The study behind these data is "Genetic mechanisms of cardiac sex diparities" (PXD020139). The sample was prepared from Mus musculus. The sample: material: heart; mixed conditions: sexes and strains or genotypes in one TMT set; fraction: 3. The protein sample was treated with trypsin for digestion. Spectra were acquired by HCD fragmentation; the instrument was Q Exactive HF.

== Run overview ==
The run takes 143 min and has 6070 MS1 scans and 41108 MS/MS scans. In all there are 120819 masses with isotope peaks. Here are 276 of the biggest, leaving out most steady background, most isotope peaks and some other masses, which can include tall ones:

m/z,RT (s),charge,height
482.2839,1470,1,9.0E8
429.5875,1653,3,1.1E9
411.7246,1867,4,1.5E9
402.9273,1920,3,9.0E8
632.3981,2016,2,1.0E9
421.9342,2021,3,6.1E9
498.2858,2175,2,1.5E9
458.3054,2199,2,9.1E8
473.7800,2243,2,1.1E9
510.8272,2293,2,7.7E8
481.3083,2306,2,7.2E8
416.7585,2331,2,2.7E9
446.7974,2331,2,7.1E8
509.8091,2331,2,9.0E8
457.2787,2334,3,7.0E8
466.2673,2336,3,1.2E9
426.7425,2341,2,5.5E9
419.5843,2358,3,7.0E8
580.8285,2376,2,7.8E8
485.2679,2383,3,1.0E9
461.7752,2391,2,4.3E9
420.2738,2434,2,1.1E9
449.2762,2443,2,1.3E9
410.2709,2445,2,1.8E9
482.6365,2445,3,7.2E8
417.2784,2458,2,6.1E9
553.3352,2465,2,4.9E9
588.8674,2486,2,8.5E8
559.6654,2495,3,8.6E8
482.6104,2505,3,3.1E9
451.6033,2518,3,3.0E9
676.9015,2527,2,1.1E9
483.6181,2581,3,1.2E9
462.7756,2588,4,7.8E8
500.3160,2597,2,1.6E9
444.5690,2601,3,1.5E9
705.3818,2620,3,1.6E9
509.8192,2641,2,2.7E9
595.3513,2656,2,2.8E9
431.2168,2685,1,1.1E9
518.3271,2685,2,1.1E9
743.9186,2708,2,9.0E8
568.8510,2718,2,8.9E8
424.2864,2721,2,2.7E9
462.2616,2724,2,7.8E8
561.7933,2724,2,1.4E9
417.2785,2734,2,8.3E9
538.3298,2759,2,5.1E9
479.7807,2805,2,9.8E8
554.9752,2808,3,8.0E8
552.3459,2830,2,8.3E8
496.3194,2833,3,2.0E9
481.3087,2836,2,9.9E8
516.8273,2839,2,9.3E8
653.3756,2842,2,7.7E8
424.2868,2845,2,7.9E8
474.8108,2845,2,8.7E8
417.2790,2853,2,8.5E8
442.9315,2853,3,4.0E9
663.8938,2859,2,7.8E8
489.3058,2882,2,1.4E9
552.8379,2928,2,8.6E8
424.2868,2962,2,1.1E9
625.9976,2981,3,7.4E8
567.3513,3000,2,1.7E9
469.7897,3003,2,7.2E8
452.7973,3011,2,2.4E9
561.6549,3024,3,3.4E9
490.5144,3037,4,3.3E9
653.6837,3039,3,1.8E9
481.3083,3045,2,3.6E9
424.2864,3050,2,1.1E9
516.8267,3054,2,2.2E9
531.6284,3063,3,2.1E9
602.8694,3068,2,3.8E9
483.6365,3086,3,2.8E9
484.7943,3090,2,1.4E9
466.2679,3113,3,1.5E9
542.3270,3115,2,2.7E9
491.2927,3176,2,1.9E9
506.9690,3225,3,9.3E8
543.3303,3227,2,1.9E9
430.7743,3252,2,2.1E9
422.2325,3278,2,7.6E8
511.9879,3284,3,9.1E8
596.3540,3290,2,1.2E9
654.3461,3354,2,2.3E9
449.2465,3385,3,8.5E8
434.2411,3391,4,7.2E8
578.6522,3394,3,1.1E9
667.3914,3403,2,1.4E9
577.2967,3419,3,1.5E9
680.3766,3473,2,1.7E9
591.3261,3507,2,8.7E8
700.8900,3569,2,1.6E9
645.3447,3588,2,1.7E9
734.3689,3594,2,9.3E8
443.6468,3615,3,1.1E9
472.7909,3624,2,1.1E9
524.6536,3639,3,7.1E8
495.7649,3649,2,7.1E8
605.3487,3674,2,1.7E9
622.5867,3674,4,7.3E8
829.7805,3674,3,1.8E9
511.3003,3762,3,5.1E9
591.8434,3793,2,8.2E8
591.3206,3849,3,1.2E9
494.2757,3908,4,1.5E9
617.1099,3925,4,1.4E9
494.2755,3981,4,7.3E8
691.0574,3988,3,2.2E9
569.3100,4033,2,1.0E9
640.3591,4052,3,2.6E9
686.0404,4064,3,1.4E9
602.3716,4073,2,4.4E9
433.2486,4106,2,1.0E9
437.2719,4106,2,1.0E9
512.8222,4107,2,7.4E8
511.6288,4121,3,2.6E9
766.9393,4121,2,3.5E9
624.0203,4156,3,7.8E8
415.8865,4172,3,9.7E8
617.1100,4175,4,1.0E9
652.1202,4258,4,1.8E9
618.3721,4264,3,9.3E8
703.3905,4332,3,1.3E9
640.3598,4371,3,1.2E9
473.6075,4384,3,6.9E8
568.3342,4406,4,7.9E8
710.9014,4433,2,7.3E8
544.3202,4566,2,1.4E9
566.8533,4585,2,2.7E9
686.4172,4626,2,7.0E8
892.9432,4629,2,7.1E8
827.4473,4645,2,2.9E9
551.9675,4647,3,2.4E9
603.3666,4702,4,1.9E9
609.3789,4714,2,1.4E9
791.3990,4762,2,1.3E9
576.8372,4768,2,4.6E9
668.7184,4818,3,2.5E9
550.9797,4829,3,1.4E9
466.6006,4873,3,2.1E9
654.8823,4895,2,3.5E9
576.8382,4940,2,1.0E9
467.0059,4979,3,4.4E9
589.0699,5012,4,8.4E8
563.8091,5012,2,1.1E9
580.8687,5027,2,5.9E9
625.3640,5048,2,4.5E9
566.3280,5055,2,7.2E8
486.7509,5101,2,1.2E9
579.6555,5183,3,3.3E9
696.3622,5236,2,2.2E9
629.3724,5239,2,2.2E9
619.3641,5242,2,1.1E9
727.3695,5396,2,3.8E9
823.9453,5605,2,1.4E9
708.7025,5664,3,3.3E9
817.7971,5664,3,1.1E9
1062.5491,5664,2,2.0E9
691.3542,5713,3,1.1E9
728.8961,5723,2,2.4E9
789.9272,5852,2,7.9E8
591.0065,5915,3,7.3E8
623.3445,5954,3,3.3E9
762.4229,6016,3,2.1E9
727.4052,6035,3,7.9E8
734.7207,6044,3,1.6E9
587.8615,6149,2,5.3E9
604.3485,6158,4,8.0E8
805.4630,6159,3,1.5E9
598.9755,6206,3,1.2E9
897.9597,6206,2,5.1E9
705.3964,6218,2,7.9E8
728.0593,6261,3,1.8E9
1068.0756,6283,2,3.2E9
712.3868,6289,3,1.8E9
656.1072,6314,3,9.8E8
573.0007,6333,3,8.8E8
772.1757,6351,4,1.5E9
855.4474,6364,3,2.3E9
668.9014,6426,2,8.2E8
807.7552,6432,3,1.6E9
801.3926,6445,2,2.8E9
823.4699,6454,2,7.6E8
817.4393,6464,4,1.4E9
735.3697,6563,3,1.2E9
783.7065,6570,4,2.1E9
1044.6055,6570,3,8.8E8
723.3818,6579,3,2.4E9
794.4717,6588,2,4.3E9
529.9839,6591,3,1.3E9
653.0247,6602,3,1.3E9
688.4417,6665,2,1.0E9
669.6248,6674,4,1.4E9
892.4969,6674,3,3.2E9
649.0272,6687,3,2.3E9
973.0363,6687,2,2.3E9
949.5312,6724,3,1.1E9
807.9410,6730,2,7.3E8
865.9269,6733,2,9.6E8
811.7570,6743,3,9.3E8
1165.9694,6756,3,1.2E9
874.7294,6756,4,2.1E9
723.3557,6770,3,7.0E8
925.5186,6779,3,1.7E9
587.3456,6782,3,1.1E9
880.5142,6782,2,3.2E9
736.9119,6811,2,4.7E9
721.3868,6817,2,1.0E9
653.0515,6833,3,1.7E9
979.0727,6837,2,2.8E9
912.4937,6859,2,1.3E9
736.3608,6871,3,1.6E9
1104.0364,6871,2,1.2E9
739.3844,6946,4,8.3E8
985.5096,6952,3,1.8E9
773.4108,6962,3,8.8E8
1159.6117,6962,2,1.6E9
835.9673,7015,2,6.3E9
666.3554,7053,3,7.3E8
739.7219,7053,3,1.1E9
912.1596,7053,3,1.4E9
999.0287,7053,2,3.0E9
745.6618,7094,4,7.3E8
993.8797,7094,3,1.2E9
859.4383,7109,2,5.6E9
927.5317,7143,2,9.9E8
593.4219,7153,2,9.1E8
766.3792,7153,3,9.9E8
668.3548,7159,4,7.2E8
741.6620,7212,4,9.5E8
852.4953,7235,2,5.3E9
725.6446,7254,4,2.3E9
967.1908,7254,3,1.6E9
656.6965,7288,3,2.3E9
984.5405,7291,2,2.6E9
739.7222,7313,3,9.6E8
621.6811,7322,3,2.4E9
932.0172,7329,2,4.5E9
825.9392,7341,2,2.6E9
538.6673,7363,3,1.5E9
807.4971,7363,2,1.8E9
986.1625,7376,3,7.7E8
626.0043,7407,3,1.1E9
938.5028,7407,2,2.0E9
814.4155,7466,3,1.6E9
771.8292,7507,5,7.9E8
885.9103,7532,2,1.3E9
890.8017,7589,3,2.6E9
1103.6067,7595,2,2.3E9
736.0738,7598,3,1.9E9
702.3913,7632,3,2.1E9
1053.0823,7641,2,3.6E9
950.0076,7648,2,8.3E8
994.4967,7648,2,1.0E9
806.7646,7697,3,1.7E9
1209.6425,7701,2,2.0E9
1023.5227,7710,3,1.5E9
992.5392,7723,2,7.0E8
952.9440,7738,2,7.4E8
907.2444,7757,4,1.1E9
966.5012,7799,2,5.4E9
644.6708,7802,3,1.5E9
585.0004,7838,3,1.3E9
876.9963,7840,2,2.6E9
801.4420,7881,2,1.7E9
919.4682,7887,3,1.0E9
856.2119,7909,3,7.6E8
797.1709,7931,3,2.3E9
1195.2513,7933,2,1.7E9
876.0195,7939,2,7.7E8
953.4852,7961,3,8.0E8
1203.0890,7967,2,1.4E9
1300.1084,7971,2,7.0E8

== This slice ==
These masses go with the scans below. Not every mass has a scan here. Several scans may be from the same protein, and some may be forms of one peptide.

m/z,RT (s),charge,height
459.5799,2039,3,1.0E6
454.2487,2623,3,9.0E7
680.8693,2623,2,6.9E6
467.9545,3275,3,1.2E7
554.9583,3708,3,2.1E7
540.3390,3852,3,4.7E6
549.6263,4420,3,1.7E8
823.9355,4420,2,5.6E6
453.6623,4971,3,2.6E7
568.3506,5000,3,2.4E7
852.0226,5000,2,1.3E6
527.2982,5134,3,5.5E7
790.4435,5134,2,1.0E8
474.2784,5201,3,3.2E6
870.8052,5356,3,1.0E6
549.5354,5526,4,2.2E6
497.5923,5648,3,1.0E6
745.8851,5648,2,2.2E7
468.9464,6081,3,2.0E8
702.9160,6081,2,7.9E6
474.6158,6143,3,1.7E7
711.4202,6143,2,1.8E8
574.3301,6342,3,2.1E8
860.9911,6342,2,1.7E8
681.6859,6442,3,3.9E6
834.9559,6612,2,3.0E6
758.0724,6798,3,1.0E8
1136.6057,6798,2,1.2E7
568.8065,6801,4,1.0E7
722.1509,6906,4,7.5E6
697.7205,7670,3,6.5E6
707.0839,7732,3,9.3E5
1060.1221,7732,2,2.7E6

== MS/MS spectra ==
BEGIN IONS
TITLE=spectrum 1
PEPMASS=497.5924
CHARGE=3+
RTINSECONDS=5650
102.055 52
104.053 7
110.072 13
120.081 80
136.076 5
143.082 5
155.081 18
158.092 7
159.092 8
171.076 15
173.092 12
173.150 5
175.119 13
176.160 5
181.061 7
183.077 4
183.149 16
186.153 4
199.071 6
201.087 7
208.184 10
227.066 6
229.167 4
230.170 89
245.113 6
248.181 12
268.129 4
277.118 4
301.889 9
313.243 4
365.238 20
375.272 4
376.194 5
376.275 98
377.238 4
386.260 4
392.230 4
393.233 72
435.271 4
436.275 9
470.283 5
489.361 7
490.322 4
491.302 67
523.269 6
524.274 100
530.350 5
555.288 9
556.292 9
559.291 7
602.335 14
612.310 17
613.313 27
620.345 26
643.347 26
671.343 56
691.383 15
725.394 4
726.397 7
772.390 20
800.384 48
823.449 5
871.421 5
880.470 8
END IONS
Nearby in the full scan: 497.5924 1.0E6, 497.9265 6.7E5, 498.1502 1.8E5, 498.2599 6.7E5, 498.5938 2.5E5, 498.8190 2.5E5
Peptide call: (+229.16)-YMFEAEDK(+229.16) (0.99)
Explained peaks: 376.275 y1, 491.302 y2, 620.345 y3, 691.383 y4, 393.233 b1, 524.274 b2, 671.343 b3, 800.384 b4, 871.421 b5, 602.335 y3-H2O, 365.238 a1, 643.347 a3, 772.390 a4, 173.092 EA-CO internal, 183.077 EA-H2O internal, 201.087 EA internal, 277.118 FE internal, 102.055 immonium E, 104.053 immonium M, 120.081 immonium F, 136.076 immonium Y, 230.170 cleaved tag

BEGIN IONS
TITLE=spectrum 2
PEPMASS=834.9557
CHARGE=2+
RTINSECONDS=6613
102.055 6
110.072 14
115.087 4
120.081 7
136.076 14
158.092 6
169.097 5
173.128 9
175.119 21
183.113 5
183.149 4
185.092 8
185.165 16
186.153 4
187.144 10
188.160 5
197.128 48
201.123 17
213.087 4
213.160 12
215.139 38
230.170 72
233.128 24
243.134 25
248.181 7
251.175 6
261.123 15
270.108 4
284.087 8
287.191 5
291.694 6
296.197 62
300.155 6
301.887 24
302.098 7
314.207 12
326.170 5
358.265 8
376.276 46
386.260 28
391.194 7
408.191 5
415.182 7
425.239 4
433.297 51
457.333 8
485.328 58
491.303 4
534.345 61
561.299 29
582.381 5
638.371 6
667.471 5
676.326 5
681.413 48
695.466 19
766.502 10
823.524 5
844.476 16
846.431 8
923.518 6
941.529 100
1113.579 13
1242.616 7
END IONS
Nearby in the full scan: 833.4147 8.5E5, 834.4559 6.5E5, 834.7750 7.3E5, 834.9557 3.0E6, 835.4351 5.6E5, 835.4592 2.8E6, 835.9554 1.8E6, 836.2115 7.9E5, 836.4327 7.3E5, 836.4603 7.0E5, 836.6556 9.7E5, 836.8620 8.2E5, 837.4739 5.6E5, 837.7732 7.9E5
Peptide call: LTVLEGDPYFTGK(+229.16) (0.99)
Explained peaks: 376.276 y1, 433.297 y2, 534.345 y3, 681.413 y4, 844.476 y5, 941.529 y6, 1113.579 y8, 1242.616 y9, 215.139 b2, 314.207 b3, 358.265 y1-H2O, 923.518 y6-H2O, 197.128 b2-H2O, 296.197 b3-H2O, 187.144 a2, 173.128 TV-CO internal, 183.113 TV-H2O internal, 185.092 DP-CO internal, 185.165 VL-CO internal, 201.123 TV internal, 213.087 DP internal, 213.160 VL internal, 233.128 PY-CO internal, 243.134 LE internal, 261.123 PY internal, 270.108 GDP internal, 284.087 EGD-H2O internal, 300.155 LEG internal, 302.098 EGD internal, 408.191 PYF internal, 415.182 LEGD internal, 102.055 immonium E, 120.081 immonium F, 136.076 immonium Y, 230.170 cleaved tag

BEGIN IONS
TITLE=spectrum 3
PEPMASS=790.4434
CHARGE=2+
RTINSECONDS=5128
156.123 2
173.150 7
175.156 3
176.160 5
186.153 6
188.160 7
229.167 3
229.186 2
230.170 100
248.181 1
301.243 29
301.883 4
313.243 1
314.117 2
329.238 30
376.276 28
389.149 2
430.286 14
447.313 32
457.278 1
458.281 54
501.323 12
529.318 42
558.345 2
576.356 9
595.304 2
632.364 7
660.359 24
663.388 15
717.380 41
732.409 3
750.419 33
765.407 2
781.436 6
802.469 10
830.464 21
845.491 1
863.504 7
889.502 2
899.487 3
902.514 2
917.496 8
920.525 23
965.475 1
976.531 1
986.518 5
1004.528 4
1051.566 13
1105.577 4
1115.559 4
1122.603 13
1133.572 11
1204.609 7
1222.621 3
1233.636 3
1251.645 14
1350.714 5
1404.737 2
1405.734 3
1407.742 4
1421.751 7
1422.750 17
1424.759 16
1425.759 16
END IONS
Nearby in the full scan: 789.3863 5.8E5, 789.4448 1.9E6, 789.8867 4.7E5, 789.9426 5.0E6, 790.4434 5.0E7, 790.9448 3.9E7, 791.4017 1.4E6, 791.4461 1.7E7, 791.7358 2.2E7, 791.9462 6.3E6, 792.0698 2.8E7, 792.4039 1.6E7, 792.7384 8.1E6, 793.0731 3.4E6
Peptide call: (+229.16)-VEAMGISSEAK(+229.16) (0.99)
Explained peaks: 376.276 y1, 447.313 y2, 576.356 y3, 663.388 y4, 750.419 y5, 863.504 y6, 920.525 y7, 1051.566 y8, 1122.603 y9, 1251.645 y10, 329.238 b1, 458.281 b2, 529.318 b3, 660.359 b4, 717.380 b5, 830.464 b6, 917.496 b7, 1004.528 b8, 1133.572 b9, 1204.609 b10, 558.345 y3-H2O, 732.409 y5-H2O, 845.491 y6-H2O, 902.514 y7-H2O, 1105.577 y9-NH3, 1233.636 y10-H2O, 899.487 b7-H2O, 986.518 b8-H2O, 1115.559 b9-H2O, 301.243 a1, 430.286 a2, 501.323 a3, 632.364 a4, 802.469 a6, 889.502 a7, 976.531 a8, 781.436 p-H2O²⁺, 389.149 EAMG internal, 230.170 cleaved tag

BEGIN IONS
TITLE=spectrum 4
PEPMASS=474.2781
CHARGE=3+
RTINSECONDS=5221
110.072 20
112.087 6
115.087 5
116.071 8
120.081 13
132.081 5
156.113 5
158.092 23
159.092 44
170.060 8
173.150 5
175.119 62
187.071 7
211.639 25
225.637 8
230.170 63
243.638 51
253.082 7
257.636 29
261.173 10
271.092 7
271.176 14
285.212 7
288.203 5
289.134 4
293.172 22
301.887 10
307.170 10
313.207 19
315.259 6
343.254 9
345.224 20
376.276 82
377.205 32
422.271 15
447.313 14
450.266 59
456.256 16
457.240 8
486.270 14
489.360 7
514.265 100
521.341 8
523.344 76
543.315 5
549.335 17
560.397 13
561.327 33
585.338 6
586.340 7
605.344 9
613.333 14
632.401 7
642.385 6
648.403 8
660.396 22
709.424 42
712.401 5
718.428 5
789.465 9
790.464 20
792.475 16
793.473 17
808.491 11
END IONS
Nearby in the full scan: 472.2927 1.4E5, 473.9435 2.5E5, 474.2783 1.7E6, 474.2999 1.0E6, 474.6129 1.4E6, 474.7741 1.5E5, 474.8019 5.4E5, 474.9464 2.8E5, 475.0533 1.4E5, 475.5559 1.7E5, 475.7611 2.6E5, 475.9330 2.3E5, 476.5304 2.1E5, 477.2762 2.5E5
Peptide call: (+229.16)-M(+15.99)HVVWFK(+229.16) (0.99)
Explained peaks: 376.276 y1, 523.344 y2, 709.424 y3, 808.491 y4, 377.205 b1, 514.265 b2, 257.636 b2²⁺, 613.333 b3, 307.170 b3²⁺, 712.401 b4, 450.266 b2-CH4SO, 549.335 b3-CH4SO, 648.403 b4-CH4SO, 486.270 a2, 585.338 a3, 110.072 immonium H, 120.081 immonium F, 159.092 immonium W, 230.170 cleaved tag

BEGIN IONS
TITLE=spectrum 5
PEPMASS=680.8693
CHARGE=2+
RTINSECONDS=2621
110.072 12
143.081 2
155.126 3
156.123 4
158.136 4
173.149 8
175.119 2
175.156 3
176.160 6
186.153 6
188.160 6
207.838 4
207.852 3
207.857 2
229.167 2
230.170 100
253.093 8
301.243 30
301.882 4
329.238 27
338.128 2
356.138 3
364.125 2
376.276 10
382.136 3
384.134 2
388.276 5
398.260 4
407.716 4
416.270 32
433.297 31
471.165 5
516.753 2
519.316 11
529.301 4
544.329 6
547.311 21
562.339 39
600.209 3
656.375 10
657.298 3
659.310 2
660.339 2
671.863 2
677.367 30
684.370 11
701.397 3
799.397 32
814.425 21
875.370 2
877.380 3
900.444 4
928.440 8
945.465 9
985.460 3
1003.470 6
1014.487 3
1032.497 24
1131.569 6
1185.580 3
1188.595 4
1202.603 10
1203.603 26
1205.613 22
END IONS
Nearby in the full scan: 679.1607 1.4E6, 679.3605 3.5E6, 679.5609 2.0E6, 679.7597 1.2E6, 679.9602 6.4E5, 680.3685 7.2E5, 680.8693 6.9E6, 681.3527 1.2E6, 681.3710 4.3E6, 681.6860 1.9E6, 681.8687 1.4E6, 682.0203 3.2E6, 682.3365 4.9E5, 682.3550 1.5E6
Peptide call: (+229.16)-VSMHDEGK(+229.16) (0.99)
Explained peaks: 376.276 y1, 433.297 y2, 562.339 y3, 677.367 y4, 814.425 y5, 407.716 y5²⁺, 945.465 y6, 1032.497 y7, 516.753 y7²⁺, 329.238 b1, 416.270 b2, 547.311 b3, 684.370 b4, 799.397 b5, 928.440 b6, 985.460 b7, 544.329 y3-H2O, 660.339 y4-NH3, 1014.487 y7-H2O, 398.260 b2-H2O, 529.301 b3-H2O, 301.243 a1, 388.276 a2, 519.316 a3, 656.375 a4, 900.444 a6, 671.863 p-H2O²⁺, 253.093 HD internal, 338.128 SMH-H2O internal, 356.138 SMH internal, 364.125 HDE-H2O internal, 382.136 HDE internal, 384.134 MHD internal, 471.165 SMHD internal, 110.072 immonium H, 230.170 cleaved tag

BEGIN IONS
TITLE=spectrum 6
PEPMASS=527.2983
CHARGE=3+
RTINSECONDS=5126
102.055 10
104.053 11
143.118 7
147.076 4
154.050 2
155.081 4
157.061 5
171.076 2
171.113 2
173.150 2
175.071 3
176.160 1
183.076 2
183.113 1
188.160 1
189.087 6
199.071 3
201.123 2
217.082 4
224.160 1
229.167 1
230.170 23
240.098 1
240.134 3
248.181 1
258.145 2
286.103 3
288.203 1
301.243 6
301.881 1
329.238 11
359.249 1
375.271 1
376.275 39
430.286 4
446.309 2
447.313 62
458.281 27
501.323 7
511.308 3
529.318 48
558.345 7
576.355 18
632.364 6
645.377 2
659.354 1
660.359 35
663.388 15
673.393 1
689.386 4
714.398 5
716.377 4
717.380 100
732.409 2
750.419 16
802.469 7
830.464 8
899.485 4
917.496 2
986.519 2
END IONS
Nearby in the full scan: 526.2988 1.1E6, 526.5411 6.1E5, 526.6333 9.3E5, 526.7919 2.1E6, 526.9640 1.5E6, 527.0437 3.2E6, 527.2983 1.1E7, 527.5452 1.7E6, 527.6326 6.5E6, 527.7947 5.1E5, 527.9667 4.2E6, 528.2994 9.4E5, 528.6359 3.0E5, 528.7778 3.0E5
Same neutral mass as scan 3, in a different charge state and at about the same time. Recurring here: scan 3's b5, b6, b7, y1, y2, y3, y4 and y5.
Peptide call: (+229.16)-VEAMGISSEAK(+229.16) (0.99)
Explained peaks: 376.275 y1, 447.313 y2, 224.160 y2²⁺, 576.355 y3, 663.388 y4, 750.419 y5, 329.238 b1, 458.281 b2, 529.318 b3, 660.359 b4, 717.380 b5, 830.464 b6, 917.496 b7, 359.249 y1-NH3, 558.345 y3-H2O, 645.377 y4-H2O, 732.409 y5-H2O, 511.308 b3-H2O, 899.485 b7-H2O, 986.519 b8-H2O, 301.243 a1, 430.286 a2, 501.323 a3, 632.364 a4, 689.386 a5, 802.469 a6, 143.118 GI-CO internal, 147.076 SS-CO internal, 157.061 SS-H2O internal, 171.113 GI internal, 175.071 SS internal, 183.113 IS-H2O internal, 189.087 SE-CO internal, 199.071 SE-H2O internal, 201.123 IS internal, 217.082 SE internal, 240.134 GIS-H2O internal, 258.145 GIS internal, 102.055 immonium E, 104.053 immonium M, 230.170 cleaved tag

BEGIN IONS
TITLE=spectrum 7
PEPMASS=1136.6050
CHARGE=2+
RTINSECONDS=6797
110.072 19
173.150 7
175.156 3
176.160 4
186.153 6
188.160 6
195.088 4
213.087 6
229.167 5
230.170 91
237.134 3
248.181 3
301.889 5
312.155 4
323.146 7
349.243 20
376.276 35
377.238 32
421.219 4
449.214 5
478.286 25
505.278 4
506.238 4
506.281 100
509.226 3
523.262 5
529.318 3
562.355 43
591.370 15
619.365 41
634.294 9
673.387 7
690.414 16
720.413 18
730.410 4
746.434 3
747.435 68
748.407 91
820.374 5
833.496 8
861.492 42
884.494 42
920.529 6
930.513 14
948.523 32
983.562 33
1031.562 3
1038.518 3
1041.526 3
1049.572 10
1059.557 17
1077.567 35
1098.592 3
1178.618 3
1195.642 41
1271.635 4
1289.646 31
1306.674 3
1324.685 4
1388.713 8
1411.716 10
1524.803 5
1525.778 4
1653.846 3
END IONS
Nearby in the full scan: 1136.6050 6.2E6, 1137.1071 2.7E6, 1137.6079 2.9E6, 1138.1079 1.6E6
Peptide call: (+229.16)-FEIELSEPDVHGQWK(+229.16) (0.99)
Explained peaks: 376.276 y1, 562.355 y2, 690.414 y3, 747.435 y4, 884.494 y5, 983.562 y6, 1098.592 y7, 1195.642 y8, 1324.685 y9, 1411.716 y10, 1524.803 y11, 1653.846 y12, 377.238 b1, 506.281 b2, 619.365 b3, 748.407 b4, 861.492 b5, 948.523 b6, 1077.567 b7, 1289.646 b9, 1388.713 b10, 1525.778 b11, 673.387 y3-NH3, 1178.618 y8-NH3, 1306.674 y9-H2O, 930.513 b6-H2O, 1059.557 b7-H2O, 1271.635 b9-H2O, 349.243 a1, 478.286 a2, 591.370 a3, 720.413 a4, 833.496 a5, 920.529 a6, 1049.572 a7, 195.088 HG internal, 213.087 PD internal, 237.134 VH internal, 312.155 PDV internal, 323.146 HGQ internal, 449.214 PDVH internal, 506.238 PDVHG internal, 509.226 HGQW internal, 634.294 PDVHGQ internal, 110.072 immonium H, 230.170 cleaved tag

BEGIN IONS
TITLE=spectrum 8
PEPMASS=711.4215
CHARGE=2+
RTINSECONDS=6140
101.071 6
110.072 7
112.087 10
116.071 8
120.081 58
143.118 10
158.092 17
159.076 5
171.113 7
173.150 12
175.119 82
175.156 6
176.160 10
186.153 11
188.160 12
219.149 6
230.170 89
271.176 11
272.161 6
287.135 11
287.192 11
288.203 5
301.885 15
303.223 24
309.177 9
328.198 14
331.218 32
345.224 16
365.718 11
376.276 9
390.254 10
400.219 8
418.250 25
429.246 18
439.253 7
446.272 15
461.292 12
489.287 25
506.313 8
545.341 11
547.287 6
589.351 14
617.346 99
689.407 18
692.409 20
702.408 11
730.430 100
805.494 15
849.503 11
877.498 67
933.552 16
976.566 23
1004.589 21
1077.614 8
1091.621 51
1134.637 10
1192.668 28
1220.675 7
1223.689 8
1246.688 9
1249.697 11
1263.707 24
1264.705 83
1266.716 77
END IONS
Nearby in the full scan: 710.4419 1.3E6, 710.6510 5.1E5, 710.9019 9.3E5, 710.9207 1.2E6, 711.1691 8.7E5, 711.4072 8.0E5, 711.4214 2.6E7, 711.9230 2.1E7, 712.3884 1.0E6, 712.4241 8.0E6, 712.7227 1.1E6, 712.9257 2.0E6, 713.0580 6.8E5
Peptide call: (+229.16)-TSAQLFVTGIR (0.99)
Explained peaks: 175.119 y1, 288.203 y2, 345.224 y3, 446.272 y4, 545.341 y5, 692.409 y6, 805.494 y7, 933.552 y8, 1004.589 y9, 1091.621 y10, 331.218 b1, 418.250 b2, 489.287 b3, 617.346 b4, 730.430 b5, 877.498 b6, 976.566 b7, 1077.614 b8, 1134.637 b9, 158.092 y1-NH3, 271.176 y2-NH3, 328.198 y3-NH3, 429.246 y4-NH3, 303.223 a1, 390.254 a2, 461.292 a3, 589.351 a4, 849.503 a6, 702.408 p-H2O²⁺, 143.118 GI-CO internal, 159.076 SA internal, 171.113 GI internal, 272.161 TGI internal, 287.135 SAQ internal, 400.219 SAQL internal, 101.071 immonium Q, 112.087 immonium R-NH3, 120.081 immonium F, 230.170 cleaved tag

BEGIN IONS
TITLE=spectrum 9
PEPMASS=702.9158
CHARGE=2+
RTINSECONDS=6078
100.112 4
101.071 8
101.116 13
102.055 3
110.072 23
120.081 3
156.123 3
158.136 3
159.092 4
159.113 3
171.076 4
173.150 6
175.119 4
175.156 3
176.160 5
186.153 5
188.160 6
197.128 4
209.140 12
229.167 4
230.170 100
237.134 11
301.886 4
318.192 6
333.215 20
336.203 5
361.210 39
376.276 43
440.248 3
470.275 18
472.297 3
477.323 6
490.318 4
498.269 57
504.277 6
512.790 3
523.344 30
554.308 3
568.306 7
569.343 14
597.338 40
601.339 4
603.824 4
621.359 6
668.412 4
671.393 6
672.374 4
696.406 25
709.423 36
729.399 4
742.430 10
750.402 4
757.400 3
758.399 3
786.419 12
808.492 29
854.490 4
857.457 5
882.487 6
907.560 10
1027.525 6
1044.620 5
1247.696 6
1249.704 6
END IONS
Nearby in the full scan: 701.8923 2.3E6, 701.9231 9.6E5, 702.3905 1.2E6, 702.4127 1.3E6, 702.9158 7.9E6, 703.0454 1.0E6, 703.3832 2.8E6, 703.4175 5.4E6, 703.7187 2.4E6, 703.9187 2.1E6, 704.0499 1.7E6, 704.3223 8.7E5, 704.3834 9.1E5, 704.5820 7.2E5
Against scan 4, this peptide measures about 16.00 Da lighter. The peaks in common include scan 4's y1, y2, y3 and y4. Moved by the same mass: scan 4's b1 to 361.210, b2 to 498.269, b3 to 597.338, b4 to 696.406.
Peptide call: (+229.16)-MHVVWFK(+229.16) (0.99)
Explained peaks: 376.276 y1, 523.344 y2, 709.423 y3, 808.492 y4, 907.560 y5, 1044.620 y6, 361.210 b1, 498.269 b2, 597.338 b3, 696.406 b4, 882.487 b5, 333.215 a1, 470.275 a2, 569.343 a3, 668.412 a4, 854.490 a5, 209.140 HV-CO internal, 237.134 HV internal, 336.203 HVV internal, 110.072 immonium H, 120.081 immonium F, 159.092 immonium W, 230.170 cleaved tag

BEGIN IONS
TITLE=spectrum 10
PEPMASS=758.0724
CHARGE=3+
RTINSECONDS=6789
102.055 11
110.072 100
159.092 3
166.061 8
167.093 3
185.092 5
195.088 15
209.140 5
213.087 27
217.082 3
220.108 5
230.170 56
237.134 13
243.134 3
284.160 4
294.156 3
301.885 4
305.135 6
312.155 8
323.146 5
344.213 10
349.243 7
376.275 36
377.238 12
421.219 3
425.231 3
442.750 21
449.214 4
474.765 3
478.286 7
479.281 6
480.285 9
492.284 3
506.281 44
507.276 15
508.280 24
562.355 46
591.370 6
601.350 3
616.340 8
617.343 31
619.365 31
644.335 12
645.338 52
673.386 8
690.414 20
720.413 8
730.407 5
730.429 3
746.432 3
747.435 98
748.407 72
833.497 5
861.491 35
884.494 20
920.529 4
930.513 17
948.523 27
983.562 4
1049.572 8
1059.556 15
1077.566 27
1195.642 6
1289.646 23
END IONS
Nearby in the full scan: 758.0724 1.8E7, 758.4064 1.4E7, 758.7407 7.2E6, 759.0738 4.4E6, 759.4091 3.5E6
Same neutral mass as scan 7, at another charge and at about the same time. Shared peaks include that scan's b9, y1, y2, y3, y4, y5, y6 and y8.
Peptide call: (+229.16)-FEIELSEPDVHGQWK(+229.16) (0.99)
Explained peaks: 376.275 y1, 562.355 y2, 690.414 y3, 747.435 y4, 884.494 y5, 442.750 y5²⁺, 983.562 y6, 492.284 y6²⁺, 1195.642 y8, 377.238 b1, 506.281 b2, 619.365 b3, 748.407 b4, 861.491 b5, 948.523 b6, 1077.566 b7, 1289.646 b9, 673.386 y3-NH3, 601.350 b3-H2O, 930.513 b6-H2O, 1059.556 b7-H2O, 349.243 a1, 478.286 a2, 591.370 a3, 720.413 a4, 833.497 a5, 920.529 a6, 1049.572 a7, 167.093 HG-CO internal, 185.092 PD-CO internal, 195.088 HG internal, 209.140 VH-CO internal, 213.087 PD internal, 217.082 SE internal, 237.134 VH internal, 243.134 EI internal, 294.156 VHG internal, 312.155 PDV internal, 323.146 HGQ internal, 449.214 PDVH internal, 102.055 immonium E, 110.072 immonium H, 159.092 immonium W, 230.170 cleaved tag

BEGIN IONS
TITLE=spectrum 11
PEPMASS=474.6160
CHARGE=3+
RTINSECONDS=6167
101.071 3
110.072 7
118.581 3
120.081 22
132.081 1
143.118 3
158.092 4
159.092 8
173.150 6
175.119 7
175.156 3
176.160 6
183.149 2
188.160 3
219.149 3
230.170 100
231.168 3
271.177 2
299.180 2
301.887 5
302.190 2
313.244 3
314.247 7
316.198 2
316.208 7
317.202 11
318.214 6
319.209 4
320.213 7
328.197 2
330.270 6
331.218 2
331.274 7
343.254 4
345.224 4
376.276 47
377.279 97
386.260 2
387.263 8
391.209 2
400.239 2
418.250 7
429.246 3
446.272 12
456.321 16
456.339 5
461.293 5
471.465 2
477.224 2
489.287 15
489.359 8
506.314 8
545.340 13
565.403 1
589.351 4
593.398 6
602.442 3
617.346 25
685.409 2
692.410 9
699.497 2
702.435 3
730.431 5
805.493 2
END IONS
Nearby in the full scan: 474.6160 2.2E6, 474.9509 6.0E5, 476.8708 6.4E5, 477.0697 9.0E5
Same neutral mass as scan 8, at another charge and at about the same time. The peaks in common include scan 8's b4, b5, y1, y3, y4, y5, y6 and y7.
Peptide call: (+229.16)-TSAQLFVTGIR (0.99)
Explained peaks: 175.119 y1, 345.224 y3, 446.272 y4, 545.340 y5, 692.410 y6, 805.493 y7, 331.218 b1, 418.250 b2, 489.287 b3, 617.346 b4, 730.431 b5, 158.092 y1-NH3, 271.177 y2-NH3, 328.197 y3-NH3, 429.246 y4-NH3, 400.239 b2-H2O, 461.293 a3, 589.351 a4, 702.435 a5, 101.071 immonium Q, 120.081 immonium F, 230.170 cleaved tag

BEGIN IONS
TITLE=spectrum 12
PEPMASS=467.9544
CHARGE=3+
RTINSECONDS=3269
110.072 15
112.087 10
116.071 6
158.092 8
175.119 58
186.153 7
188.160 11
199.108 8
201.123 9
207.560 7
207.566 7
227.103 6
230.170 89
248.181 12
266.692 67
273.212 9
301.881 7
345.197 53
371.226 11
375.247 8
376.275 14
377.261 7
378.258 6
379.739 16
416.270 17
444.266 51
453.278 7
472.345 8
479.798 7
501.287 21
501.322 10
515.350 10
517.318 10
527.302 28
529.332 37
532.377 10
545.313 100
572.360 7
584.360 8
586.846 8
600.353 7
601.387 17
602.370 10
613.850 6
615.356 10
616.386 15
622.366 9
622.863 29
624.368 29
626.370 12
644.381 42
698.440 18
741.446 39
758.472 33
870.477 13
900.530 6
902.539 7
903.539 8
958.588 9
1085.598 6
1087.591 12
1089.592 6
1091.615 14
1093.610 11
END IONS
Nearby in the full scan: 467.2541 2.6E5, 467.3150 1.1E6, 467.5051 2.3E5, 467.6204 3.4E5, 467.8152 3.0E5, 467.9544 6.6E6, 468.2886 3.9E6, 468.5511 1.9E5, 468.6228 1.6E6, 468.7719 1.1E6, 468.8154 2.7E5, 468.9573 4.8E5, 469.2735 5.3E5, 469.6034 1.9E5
Peptide call: (+229.16)-DVTVPEK(+229.16)R (0.99)
Explained peaks: 175.119 y1, 532.377 y2, 266.692 y2²⁺, 758.472 y4, 379.739 y4²⁺, 958.588 y6, 479.798 y6²⁺, 529.332 y7²⁺, 345.197 b1, 444.266 b2, 545.313 b3, 644.381 b4, 870.477 b6, 158.092 y1-NH3, 515.350 y2-NH3, 371.226 y4-NH3²⁺, 527.302 b3-H2O, 626.370 b4-H2O, 416.270 a2, 517.318 a3, 616.386 a4, 199.108 PE-CO internal, 201.123 VT internal, 227.103 PE internal, 584.360 PEK(+229.16) internal, 112.087 immonium R-NH3, 230.170 cleaved tag

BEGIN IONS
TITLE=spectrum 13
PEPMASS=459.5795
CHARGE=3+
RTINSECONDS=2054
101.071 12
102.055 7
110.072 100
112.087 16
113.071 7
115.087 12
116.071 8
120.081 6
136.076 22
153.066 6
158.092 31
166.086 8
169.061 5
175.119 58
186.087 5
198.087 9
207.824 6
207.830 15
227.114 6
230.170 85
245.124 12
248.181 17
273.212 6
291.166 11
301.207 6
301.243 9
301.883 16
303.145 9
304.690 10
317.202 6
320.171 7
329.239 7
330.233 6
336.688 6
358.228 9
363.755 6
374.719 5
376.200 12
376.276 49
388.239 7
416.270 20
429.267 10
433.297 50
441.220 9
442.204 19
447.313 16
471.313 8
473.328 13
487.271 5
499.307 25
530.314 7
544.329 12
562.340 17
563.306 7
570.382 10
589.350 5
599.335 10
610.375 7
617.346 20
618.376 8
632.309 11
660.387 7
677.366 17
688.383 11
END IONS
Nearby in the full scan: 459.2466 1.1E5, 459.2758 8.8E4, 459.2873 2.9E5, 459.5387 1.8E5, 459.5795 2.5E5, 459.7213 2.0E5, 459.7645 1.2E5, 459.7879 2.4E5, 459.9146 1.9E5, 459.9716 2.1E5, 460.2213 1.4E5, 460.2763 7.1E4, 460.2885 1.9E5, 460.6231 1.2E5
Compared with scan 5, the neutral mass is about 15.99 Da heavier. Recurring here: scan 5's b1, b2, y1, y2, y3 and y4. Shifted by that mass: scan 5's b3 to 563.306.
Peptide call: (+229.16)-VSM(+15.99)HDEGK(+229.16) (0.99)
Explained peaks: 376.276 y1, 433.297 y2, 562.340 y3, 677.366 y4, 329.239 b1, 416.270 b2, 563.306 b3, 544.329 y3-H2O, 499.307 b3-CH4SO, 301.243 a1, 102.055 immonium E, 110.072 immonium H, 230.170 cleaved tag

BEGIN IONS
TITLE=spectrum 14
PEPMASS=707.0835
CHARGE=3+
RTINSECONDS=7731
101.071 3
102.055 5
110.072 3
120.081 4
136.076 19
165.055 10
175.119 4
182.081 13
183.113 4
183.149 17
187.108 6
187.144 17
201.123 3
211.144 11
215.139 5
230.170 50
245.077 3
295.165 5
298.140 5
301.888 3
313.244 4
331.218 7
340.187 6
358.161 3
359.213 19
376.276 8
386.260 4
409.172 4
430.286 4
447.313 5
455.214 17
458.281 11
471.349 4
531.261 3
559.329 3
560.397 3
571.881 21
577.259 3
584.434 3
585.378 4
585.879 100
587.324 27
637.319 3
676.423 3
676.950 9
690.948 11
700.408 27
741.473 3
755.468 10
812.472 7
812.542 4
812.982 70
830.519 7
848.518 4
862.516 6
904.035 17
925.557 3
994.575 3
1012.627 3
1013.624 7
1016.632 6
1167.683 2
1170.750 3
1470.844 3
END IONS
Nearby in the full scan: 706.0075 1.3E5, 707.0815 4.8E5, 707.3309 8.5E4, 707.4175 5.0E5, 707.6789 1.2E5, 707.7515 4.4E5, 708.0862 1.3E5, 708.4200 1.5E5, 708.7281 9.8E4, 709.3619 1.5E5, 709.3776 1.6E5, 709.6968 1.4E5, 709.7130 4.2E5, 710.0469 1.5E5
Peptide call: (+229.16)-EVELLK(+229.16)PIEDVTIY (0.99)
Explained peaks: 182.081 y1, 295.165 y2, 359.213 b1, 458.281 b2, 587.324 b3, 700.408 b4, 1170.750 b6, 585.879 b6²⁺, 690.948 b8²⁺, 755.468 b9²⁺, 812.982 b10²⁺, 862.516 b11²⁺, 904.035 b12-H2O²⁺, 331.218 a1, 430.286 a2, 559.329 a3, 183.113 VT-H2O internal, 183.149 PI-CO internal, 187.144 TI-CO internal, 201.123 VT internal, 211.144 PI internal, 215.139 TI internal, 245.077 ED internal, 340.187 PIE internal, 358.161 IED internal, 455.214 PIED internal, 471.349 LK(+229.16) internal, 584.434 LLK(+229.16) internal, 102.055 immonium E, 136.076 immonium Y, 230.170 cleaved tag

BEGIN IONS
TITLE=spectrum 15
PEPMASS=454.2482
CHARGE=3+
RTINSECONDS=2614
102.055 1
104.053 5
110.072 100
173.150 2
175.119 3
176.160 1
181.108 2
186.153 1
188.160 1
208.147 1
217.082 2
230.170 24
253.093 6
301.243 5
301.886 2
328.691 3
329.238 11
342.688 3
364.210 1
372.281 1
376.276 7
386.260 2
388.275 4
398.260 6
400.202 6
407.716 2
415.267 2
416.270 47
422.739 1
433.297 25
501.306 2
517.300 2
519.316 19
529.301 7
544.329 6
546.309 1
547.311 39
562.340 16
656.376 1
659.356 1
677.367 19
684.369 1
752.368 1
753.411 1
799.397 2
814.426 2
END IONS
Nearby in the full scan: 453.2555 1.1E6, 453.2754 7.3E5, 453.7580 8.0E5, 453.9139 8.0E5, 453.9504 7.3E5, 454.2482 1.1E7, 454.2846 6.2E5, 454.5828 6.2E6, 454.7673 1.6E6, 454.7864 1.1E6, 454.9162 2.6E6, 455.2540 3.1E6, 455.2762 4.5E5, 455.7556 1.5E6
Same neutral mass as scan 5, in a different charge state and at about the same time. The peaks in common include that scan's b4, b5, y1, y2, y3, y4, y5 and y5²⁺.
Peptide call: (+229.16)-VSMHDEGK(+229.16) (0.99)
Explained peaks: 376.276 y1, 433.297 y2, 562.340 y3, 677.367 y4, 814.426 y5, 407.716 y5²⁺, 329.238 b1, 416.270 b2, 547.311 b3, 684.369 b4, 342.688 b4²⁺, 799.397 b5, 400.202 b5²⁺, 544.329 y3-H2O, 659.356 y4-H2O, 398.260 b2-H2O, 529.301 b3-H2O, 301.243 a1, 388.275 a2, 519.316 a3, 656.376 a4, 253.093 HD internal, 102.055 immonium E, 104.053 immonium M, 110.072 immonium H, 230.170 cleaved tag

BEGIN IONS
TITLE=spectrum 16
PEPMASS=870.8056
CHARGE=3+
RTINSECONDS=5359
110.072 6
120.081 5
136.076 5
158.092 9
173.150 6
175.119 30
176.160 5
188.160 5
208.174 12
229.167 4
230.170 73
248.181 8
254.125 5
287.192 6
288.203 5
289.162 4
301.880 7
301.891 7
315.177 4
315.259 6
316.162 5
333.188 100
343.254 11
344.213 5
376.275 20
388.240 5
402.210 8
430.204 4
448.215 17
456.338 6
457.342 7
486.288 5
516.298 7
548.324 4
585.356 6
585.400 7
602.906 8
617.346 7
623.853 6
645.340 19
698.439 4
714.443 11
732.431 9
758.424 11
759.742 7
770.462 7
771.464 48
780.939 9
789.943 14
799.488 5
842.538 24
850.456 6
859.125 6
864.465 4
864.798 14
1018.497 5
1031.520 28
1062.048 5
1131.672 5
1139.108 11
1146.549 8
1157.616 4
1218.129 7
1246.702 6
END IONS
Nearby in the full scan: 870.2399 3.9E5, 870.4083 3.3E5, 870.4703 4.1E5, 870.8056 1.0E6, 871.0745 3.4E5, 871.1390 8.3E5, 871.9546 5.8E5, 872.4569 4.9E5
Peptide call: (+229.16)-GTQEITGDDRFELIK(+229.16)DGTR as its M+1 isotope (0.99)
Explained peaks: 175.119 y1, 333.188 y3, 448.215 y4, 732.431 y10²⁺, 789.943 y11²⁺, 287.192 b1, 388.240 b2, 516.298 b3, 645.340 b4, 758.424 b5, 1031.520 b8, 1146.549 b9, 1139.108 b16²⁺, 158.092 y1-NH3, 315.177 y3-H2O, 316.162 y3-NH3, 430.204 y4-H2O, 780.939 y11-H2O²⁺, 617.346 a4, 864.465 p-H2O³⁺, 864.798 p-NH3³⁺, 120.081 immonium F, 230.170 cleaved tag

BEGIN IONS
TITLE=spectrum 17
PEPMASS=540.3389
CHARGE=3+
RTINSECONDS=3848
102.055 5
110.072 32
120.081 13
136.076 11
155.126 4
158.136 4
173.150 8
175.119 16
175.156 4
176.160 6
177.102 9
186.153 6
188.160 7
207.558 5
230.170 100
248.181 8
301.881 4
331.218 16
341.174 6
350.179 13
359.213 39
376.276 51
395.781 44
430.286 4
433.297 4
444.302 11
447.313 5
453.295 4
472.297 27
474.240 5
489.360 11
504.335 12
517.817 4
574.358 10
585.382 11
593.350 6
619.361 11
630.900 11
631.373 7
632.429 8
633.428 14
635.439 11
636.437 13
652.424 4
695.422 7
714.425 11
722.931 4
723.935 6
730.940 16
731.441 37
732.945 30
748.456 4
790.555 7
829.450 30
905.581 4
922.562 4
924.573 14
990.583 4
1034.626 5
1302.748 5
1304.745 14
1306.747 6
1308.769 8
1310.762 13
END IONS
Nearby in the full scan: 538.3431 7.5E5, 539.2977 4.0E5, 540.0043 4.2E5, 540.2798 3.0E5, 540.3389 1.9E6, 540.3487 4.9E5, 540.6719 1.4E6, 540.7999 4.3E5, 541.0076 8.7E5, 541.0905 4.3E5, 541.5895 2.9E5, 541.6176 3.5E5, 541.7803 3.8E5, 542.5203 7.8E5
Peptide call: (+229.16)-EIIEDGK(+229.16)K(+229.16) (0.99)
Explained peaks: 376.276 y1, 790.555 y3, 395.781 y3²⁺, 905.581 y4, 453.295 y4²⁺, 1034.626 y5, 517.817 y5²⁺, 574.358 y6²⁺, 630.900 y7²⁺, 359.213 b1, 472.297 b2, 585.382 b3, 714.425 b4, 829.450 b5, 331.218 a1, 444.302 a2, 102.055 immonium E, 230.170 cleaved tag

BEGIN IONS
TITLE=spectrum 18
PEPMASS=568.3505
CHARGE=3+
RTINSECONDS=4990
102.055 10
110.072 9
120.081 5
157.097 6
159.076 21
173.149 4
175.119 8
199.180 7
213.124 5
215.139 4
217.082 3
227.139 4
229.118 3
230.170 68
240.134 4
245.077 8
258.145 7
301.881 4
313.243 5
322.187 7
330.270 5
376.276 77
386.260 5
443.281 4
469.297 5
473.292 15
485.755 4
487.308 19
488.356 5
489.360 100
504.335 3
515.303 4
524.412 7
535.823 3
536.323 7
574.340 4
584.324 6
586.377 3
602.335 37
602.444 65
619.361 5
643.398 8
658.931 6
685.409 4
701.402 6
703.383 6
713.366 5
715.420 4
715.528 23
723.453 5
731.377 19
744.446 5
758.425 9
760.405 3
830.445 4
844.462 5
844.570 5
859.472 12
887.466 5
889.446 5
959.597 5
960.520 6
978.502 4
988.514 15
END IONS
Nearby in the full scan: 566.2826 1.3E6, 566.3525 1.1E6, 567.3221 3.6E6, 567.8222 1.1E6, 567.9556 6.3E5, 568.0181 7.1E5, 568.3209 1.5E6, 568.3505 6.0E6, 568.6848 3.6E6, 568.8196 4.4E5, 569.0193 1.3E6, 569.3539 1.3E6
Peptide call: TGVEK(+229.16)DEIILK(+229.16) (0.99)
Explained peaks: 376.276 y1, 489.360 y2, 602.444 y3, 715.528 y4, 844.570 y5, 959.597 y6, 658.931 y7²⁺, 723.453 y8²⁺, 159.076 b2, 258.145 b3, 744.446 b5, 859.472 b6, 988.514 b7, 240.134 b3-H2O, 485.755 b7-H2O²⁺, 960.520 a7, 157.097 GV internal, 217.082 DE-CO internal, 229.118 VE internal, 245.077 DE internal, 469.297 EK(+229.16)-H2O internal, 473.292 K(+229.16)D internal, 487.308 EK(+229.16) internal, 584.324 EK(+229.16)D-H2O internal, 586.377 VEK(+229.16) internal, 602.335 EK(+229.16)D internal, 643.398 GVEK(+229.16) internal, 701.402 VEK(+229.16)D internal, 715.420 K(+229.16)DEI internal, 731.377 EK(+229.16)DE internal, 102.055 immonium E, 230.170 cleaved tag

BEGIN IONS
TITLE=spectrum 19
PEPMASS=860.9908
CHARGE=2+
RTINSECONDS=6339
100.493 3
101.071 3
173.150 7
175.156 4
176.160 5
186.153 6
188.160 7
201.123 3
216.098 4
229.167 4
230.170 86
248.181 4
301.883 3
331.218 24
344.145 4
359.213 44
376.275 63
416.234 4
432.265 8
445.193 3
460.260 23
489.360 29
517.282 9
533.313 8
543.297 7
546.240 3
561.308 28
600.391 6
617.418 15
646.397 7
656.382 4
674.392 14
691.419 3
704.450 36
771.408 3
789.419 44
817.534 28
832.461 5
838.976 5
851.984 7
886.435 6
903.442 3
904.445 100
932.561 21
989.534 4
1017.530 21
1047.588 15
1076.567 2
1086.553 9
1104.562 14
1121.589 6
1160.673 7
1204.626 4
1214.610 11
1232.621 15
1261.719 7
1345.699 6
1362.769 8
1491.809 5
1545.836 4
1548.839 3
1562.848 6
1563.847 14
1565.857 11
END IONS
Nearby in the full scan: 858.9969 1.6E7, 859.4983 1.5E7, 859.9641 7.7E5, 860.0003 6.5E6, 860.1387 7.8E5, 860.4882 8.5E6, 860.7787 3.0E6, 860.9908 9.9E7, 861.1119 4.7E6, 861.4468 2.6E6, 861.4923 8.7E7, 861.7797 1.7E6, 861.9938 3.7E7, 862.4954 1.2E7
Peptide call: (+229.16)-ETTLDDISQIK(+229.16) (0.99)
Explained peaks: 376.275 y1, 489.360 y2, 617.418 y3, 704.450 y4, 817.534 y5, 932.561 y6, 1047.588 y7, 1160.673 y8, 1261.719 y9, 1362.769 y10, 359.213 b1, 460.260 b2, 561.308 b3, 674.392 b4, 789.419 b5, 904.445 b6, 1017.530 b7, 1104.562 b8, 1232.621 b9, 1345.699 b10, 600.391 y3-NH3, 543.297 b3-H2O, 656.382 b4-H2O, 771.408 b5-H2O, 886.435 b6-H2O, 1086.553 b8-H2O, 1214.610 b9-H2O, 331.218 a1, 432.265 a2, 533.313 a3, 646.397 a4, 989.534 a7, 1076.567 a8, 1204.626 a9, 851.984 p-H2O²⁺, 201.123 IS internal, 216.098 SQ internal, 344.145 LDD internal, 445.193 TLDD internal, 101.071 immonium Q, 230.170 cleaved tag

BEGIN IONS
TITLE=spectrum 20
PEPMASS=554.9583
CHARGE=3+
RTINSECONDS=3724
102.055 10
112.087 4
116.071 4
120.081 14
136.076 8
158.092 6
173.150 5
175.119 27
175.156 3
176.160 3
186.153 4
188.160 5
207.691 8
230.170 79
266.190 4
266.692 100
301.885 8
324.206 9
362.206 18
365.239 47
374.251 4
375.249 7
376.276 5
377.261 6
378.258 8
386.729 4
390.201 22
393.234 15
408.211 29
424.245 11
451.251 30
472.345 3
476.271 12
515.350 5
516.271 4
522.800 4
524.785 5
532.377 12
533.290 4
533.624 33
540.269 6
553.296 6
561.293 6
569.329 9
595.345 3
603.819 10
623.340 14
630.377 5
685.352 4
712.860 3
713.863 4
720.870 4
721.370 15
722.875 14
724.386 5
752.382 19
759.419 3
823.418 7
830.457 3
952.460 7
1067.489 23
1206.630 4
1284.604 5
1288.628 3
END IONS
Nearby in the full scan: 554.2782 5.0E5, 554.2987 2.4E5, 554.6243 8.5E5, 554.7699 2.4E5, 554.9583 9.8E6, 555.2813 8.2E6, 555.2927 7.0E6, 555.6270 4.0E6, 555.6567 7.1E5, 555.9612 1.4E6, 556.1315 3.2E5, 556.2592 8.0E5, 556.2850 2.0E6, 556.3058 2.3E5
Peptide call: (+229.16)-YM(+15.99)FEAEDK(+229.16)R (0.99)
Explained peaks: 175.119 y1, 532.377 y2, 266.692 y2²⁺, 324.206 y3²⁺, 424.245 y5²⁺, 393.234 b1, 540.269 b2, 158.092 y1-NH3, 515.350 y2-NH3, 630.377 y3-NH3, 759.419 y4-NH3, 830.457 y5-NH3, 553.296 y7-H2O²⁺, 1206.630 y8-CH4SO, 476.271 b2-CH4SO, 623.340 b3-CH4SO, 752.382 b4-CH4SO, 823.418 b5-CH4SO, 952.460 b6-CH4SO, 1067.489 b7-CH4SO, 365.239 a1, 533.624 p-CH4SO³⁺, 102.055 immonium E, 112.087 immonium R-NH3, 120.081 immonium F, 136.076 immonium Y, 230.170 cleaved tag

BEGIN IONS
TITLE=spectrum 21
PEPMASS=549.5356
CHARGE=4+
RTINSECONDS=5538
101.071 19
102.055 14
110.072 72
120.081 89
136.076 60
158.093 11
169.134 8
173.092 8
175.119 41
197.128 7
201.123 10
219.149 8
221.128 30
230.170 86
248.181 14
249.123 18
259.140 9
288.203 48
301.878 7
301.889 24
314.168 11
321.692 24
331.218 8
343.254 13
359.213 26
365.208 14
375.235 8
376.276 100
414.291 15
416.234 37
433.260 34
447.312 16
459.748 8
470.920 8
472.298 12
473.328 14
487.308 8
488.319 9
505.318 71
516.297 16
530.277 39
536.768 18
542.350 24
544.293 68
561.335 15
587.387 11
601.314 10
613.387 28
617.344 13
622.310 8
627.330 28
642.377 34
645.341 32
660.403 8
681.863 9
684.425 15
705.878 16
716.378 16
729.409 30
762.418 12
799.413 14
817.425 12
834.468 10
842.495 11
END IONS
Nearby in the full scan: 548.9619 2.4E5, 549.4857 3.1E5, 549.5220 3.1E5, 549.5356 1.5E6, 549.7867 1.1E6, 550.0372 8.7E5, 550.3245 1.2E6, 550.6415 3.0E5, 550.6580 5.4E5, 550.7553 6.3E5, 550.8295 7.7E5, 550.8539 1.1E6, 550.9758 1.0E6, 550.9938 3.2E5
Peptide call: (+229.16)-EGQTATFVC(+57.02)ELSHEK(+229.16) as its M+1 isotope (0.99)
Explained peaks: 376.276 y1, 505.318 y2, 642.377 y3, 321.692 y3²⁺, 729.409 y4, 365.208 y4²⁺, 842.495 y5, 359.213 b1, 416.234 b2, 544.293 b3, 645.341 b4, 716.378 b5, 817.425 b6, 487.308 y2-H2O, 627.330 b4-H2O, 799.413 b6-H2O, 331.218 a1, 516.297 a3, 617.344 a4, 173.092 TA internal, 201.123 LS internal, 221.128 TF-CO internal, 249.123 TF internal, 101.071 immonium Q, 102.055 immonium E, 110.072 immonium H, 120.081 immonium F, 230.170 cleaved tag

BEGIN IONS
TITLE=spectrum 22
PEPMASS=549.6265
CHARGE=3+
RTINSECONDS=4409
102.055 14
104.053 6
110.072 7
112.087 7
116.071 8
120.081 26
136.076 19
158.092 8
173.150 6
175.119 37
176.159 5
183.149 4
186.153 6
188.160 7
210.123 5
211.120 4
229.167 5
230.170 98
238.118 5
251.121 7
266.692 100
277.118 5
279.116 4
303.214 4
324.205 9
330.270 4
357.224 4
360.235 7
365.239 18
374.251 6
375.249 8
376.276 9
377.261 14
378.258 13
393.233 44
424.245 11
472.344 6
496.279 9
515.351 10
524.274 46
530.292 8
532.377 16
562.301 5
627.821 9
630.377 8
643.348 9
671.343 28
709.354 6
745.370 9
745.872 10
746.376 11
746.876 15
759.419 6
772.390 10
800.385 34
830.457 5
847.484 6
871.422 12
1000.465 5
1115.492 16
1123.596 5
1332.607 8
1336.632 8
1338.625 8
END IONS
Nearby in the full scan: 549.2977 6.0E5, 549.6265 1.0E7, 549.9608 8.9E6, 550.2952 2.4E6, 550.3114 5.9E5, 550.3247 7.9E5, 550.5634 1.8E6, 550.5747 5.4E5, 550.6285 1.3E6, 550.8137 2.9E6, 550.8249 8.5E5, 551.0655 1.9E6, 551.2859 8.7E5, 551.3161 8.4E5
Against scan 20, this peptide measures about 16.00 Da lighter. Shared peaks include scan 20's b1, y1, y2, y2²⁺, y3²⁺ and y5²⁺. Moved by the same mass: scan 20's b2 to 524.274.
Peptide call: (+229.16)-YMFEAEDK(+229.16)R (0.99)
Explained peaks: 175.119 y1, 532.377 y2, 266.692 y2²⁺, 324.205 y3²⁺, 847.484 y5, 424.245 y5²⁺, 1123.596 y7, 562.301 y7²⁺, 627.821 y8²⁺, 393.233 b1, 524.274 b2, 671.343 b3, 800.385 b4, 871.422 b5, 1000.465 b6, 1115.492 b7, 158.092 y1-NH3, 515.351 y2-NH3, 630.377 y3-NH3, 759.419 y4-NH3, 830.457 y5-NH3, 365.239 a1, 496.279 a2, 643.348 a3, 772.390 a4, 251.121 MF-CO internal, 277.118 FE internal, 279.116 MF internal, 102.055 immonium E, 104.053 immonium M, 112.087 immonium R-NH3, 120.081 immonium F, 136.076 immonium Y, 230.170 cleaved tag

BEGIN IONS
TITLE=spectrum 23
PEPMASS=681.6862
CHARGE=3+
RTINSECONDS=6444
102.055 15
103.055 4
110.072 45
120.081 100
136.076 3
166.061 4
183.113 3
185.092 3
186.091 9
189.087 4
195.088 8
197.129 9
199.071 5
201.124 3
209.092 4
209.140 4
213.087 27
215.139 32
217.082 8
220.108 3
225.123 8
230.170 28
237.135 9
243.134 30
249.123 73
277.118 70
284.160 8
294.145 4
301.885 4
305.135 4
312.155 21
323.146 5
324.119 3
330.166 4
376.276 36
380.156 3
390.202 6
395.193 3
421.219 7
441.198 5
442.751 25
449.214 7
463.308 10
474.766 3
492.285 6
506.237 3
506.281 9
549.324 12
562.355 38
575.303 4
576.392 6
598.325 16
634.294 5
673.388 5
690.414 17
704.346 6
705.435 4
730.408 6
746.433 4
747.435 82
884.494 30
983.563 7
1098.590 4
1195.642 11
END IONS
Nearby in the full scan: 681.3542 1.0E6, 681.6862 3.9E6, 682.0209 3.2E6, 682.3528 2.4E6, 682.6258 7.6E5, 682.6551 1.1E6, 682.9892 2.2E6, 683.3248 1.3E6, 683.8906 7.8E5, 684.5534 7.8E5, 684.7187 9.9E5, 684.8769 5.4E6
Against scan 10, this peptide measures about 229.16 Da lighter. The peaks in common include scan 10's y2, y3, y4, y5, y5²⁺, y6, y6²⁺ and y8. Shifted by that mass: scan 10's b2 to 277.118, b3 to 390.202.
Peptide call: FEIELSEPDVHGQWK(+229.16) (0.99)
Explained peaks: 376.276 y1, 562.355 y2, 690.414 y3, 747.435 y4, 884.494 y5, 442.751 y5²⁺, 983.563 y6, 492.285 y6²⁺, 1098.590 y7, 1195.642 y8, 598.325 y8²⁺, 277.118 b2, 390.202 b3, 673.388 y3-NH3, 730.408 y4-NH3, 249.123 a2, 183.113 LS-H2O internal, 185.092 PD-CO internal, 189.087 SE-CO internal, 195.088 HG internal, 199.071 SE-H2O internal, 201.124 LS internal, 209.140 VH-CO internal, 213.087 PD internal, 215.139 EI-CO internal, 217.082 SE internal, 225.123 EI-H2O internal, 237.135 VH internal, 243.134 EI internal, 312.155 PDV internal, 323.146 HGQ internal, 330.166 ELS internal, 441.198 EPDV internal, 449.214 PDVH internal, 506.237 PDVHG internal, 634.294 PDVHGQ internal, 102.055 immonium E, 110.072 immonium H, 120.081 immonium F, 230.170 cleaved tag

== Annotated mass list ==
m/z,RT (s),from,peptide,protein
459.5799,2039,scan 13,(+229.16)-VSM(+15.99)HDEGK(+229.16),Ttn
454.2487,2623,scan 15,(+229.16)-VSMHDEGK(+229.16),Ttn
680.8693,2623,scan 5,(+229.16)-VSMHDEGK(+229.16),Ttn
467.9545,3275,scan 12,(+229.16)-DVTVPEK(+229.16)R,Ttn
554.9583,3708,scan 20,(+229.16)-YM(+15.99)FEAEDK(+229.16)R,Ttn
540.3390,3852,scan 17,(+229.16)-EIIEDGK(+229.16)K(+229.16),Ttn
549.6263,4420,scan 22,(+229.16)-YMFEAEDK(+229.16)R,Ttn
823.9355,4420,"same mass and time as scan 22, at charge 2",(+229.16)-YMFEAEDK(+229.16)R,Ttn
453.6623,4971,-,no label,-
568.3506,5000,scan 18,TGVEK(+229.16)DEIILK(+229.16),Ttn
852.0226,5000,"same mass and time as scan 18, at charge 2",TGVEK(+229.16)DEIILK(+229.16),Ttn
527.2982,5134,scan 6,(+229.16)-VEAMGISSEAK(+229.16),Ttn
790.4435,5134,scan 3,(+229.16)-VEAMGISSEAK(+229.16),Ttn
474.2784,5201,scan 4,(+229.16)-M(+15.99)HVVWFK(+229.16),Ttn
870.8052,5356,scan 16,(+229.16)-GTQEITGDDRFELIK(+229.16)DGTR as its M+1 isotope,Ttn
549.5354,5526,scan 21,(+229.16)-EGQTATFVC(+57.02)ELSHEK(+229.16) as its M+1 isotope,Ttn
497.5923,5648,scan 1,(+229.16)-YMFEAEDK(+229.16),Ttn
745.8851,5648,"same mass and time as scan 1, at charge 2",(+229.16)-YMFEAEDK(+229.16),Ttn
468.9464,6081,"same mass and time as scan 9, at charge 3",(+229.16)-MHVVWFK(+229.16),Ttn
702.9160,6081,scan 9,(+229.16)-MHVVWFK(+229.16),Ttn
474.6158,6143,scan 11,(+229.16)-TSAQLFVTGIR,Ttn
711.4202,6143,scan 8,(+229.16)-TSAQLFVTGIR,Ttn
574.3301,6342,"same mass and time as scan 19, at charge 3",(+229.16)-ETTLDDISQIK(+229.16),Ttn
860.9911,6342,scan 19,(+229.16)-ETTLDDISQIK(+229.16),Ttn
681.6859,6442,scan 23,FEIELSEPDVHGQWK(+229.16),Ttn
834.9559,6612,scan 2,LTVLEGDPYFTGK(+229.16),Ttn
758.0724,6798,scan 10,(+229.16)-FEIELSEPDVHGQWK(+229.16),Ttn
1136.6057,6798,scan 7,(+229.16)-FEIELSEPDVHGQWK(+229.16),Ttn
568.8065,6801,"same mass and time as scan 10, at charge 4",(+229.16)-FEIELSEPDVHGQWK(+229.16),Ttn
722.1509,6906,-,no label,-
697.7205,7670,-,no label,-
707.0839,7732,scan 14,(+229.16)-EVELLK(+229.16)PIEDVTIY,Ttn
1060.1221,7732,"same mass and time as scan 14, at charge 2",(+229.16)-EVELLK(+229.16)PIEDVTIY,Ttn

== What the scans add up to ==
- Scans 1, 2, 3, 4, 5, 6, 7, 8, 9, 10, 11, 12, 13, 14, 15, 16, 17, 18, 19, 20, 21, 22 and 23: 15 peptides of Titin (Ttn, A2ASS6). These scans cover residues 13185-13198, 13283-13290, 13352-13362, 13376-13397, 13423-13433, 13462-13472, 13559-13573, 13586-13593, 13664-13682, 13698-13706, 13763-13770 and 13789-13812 of its 35213 residues.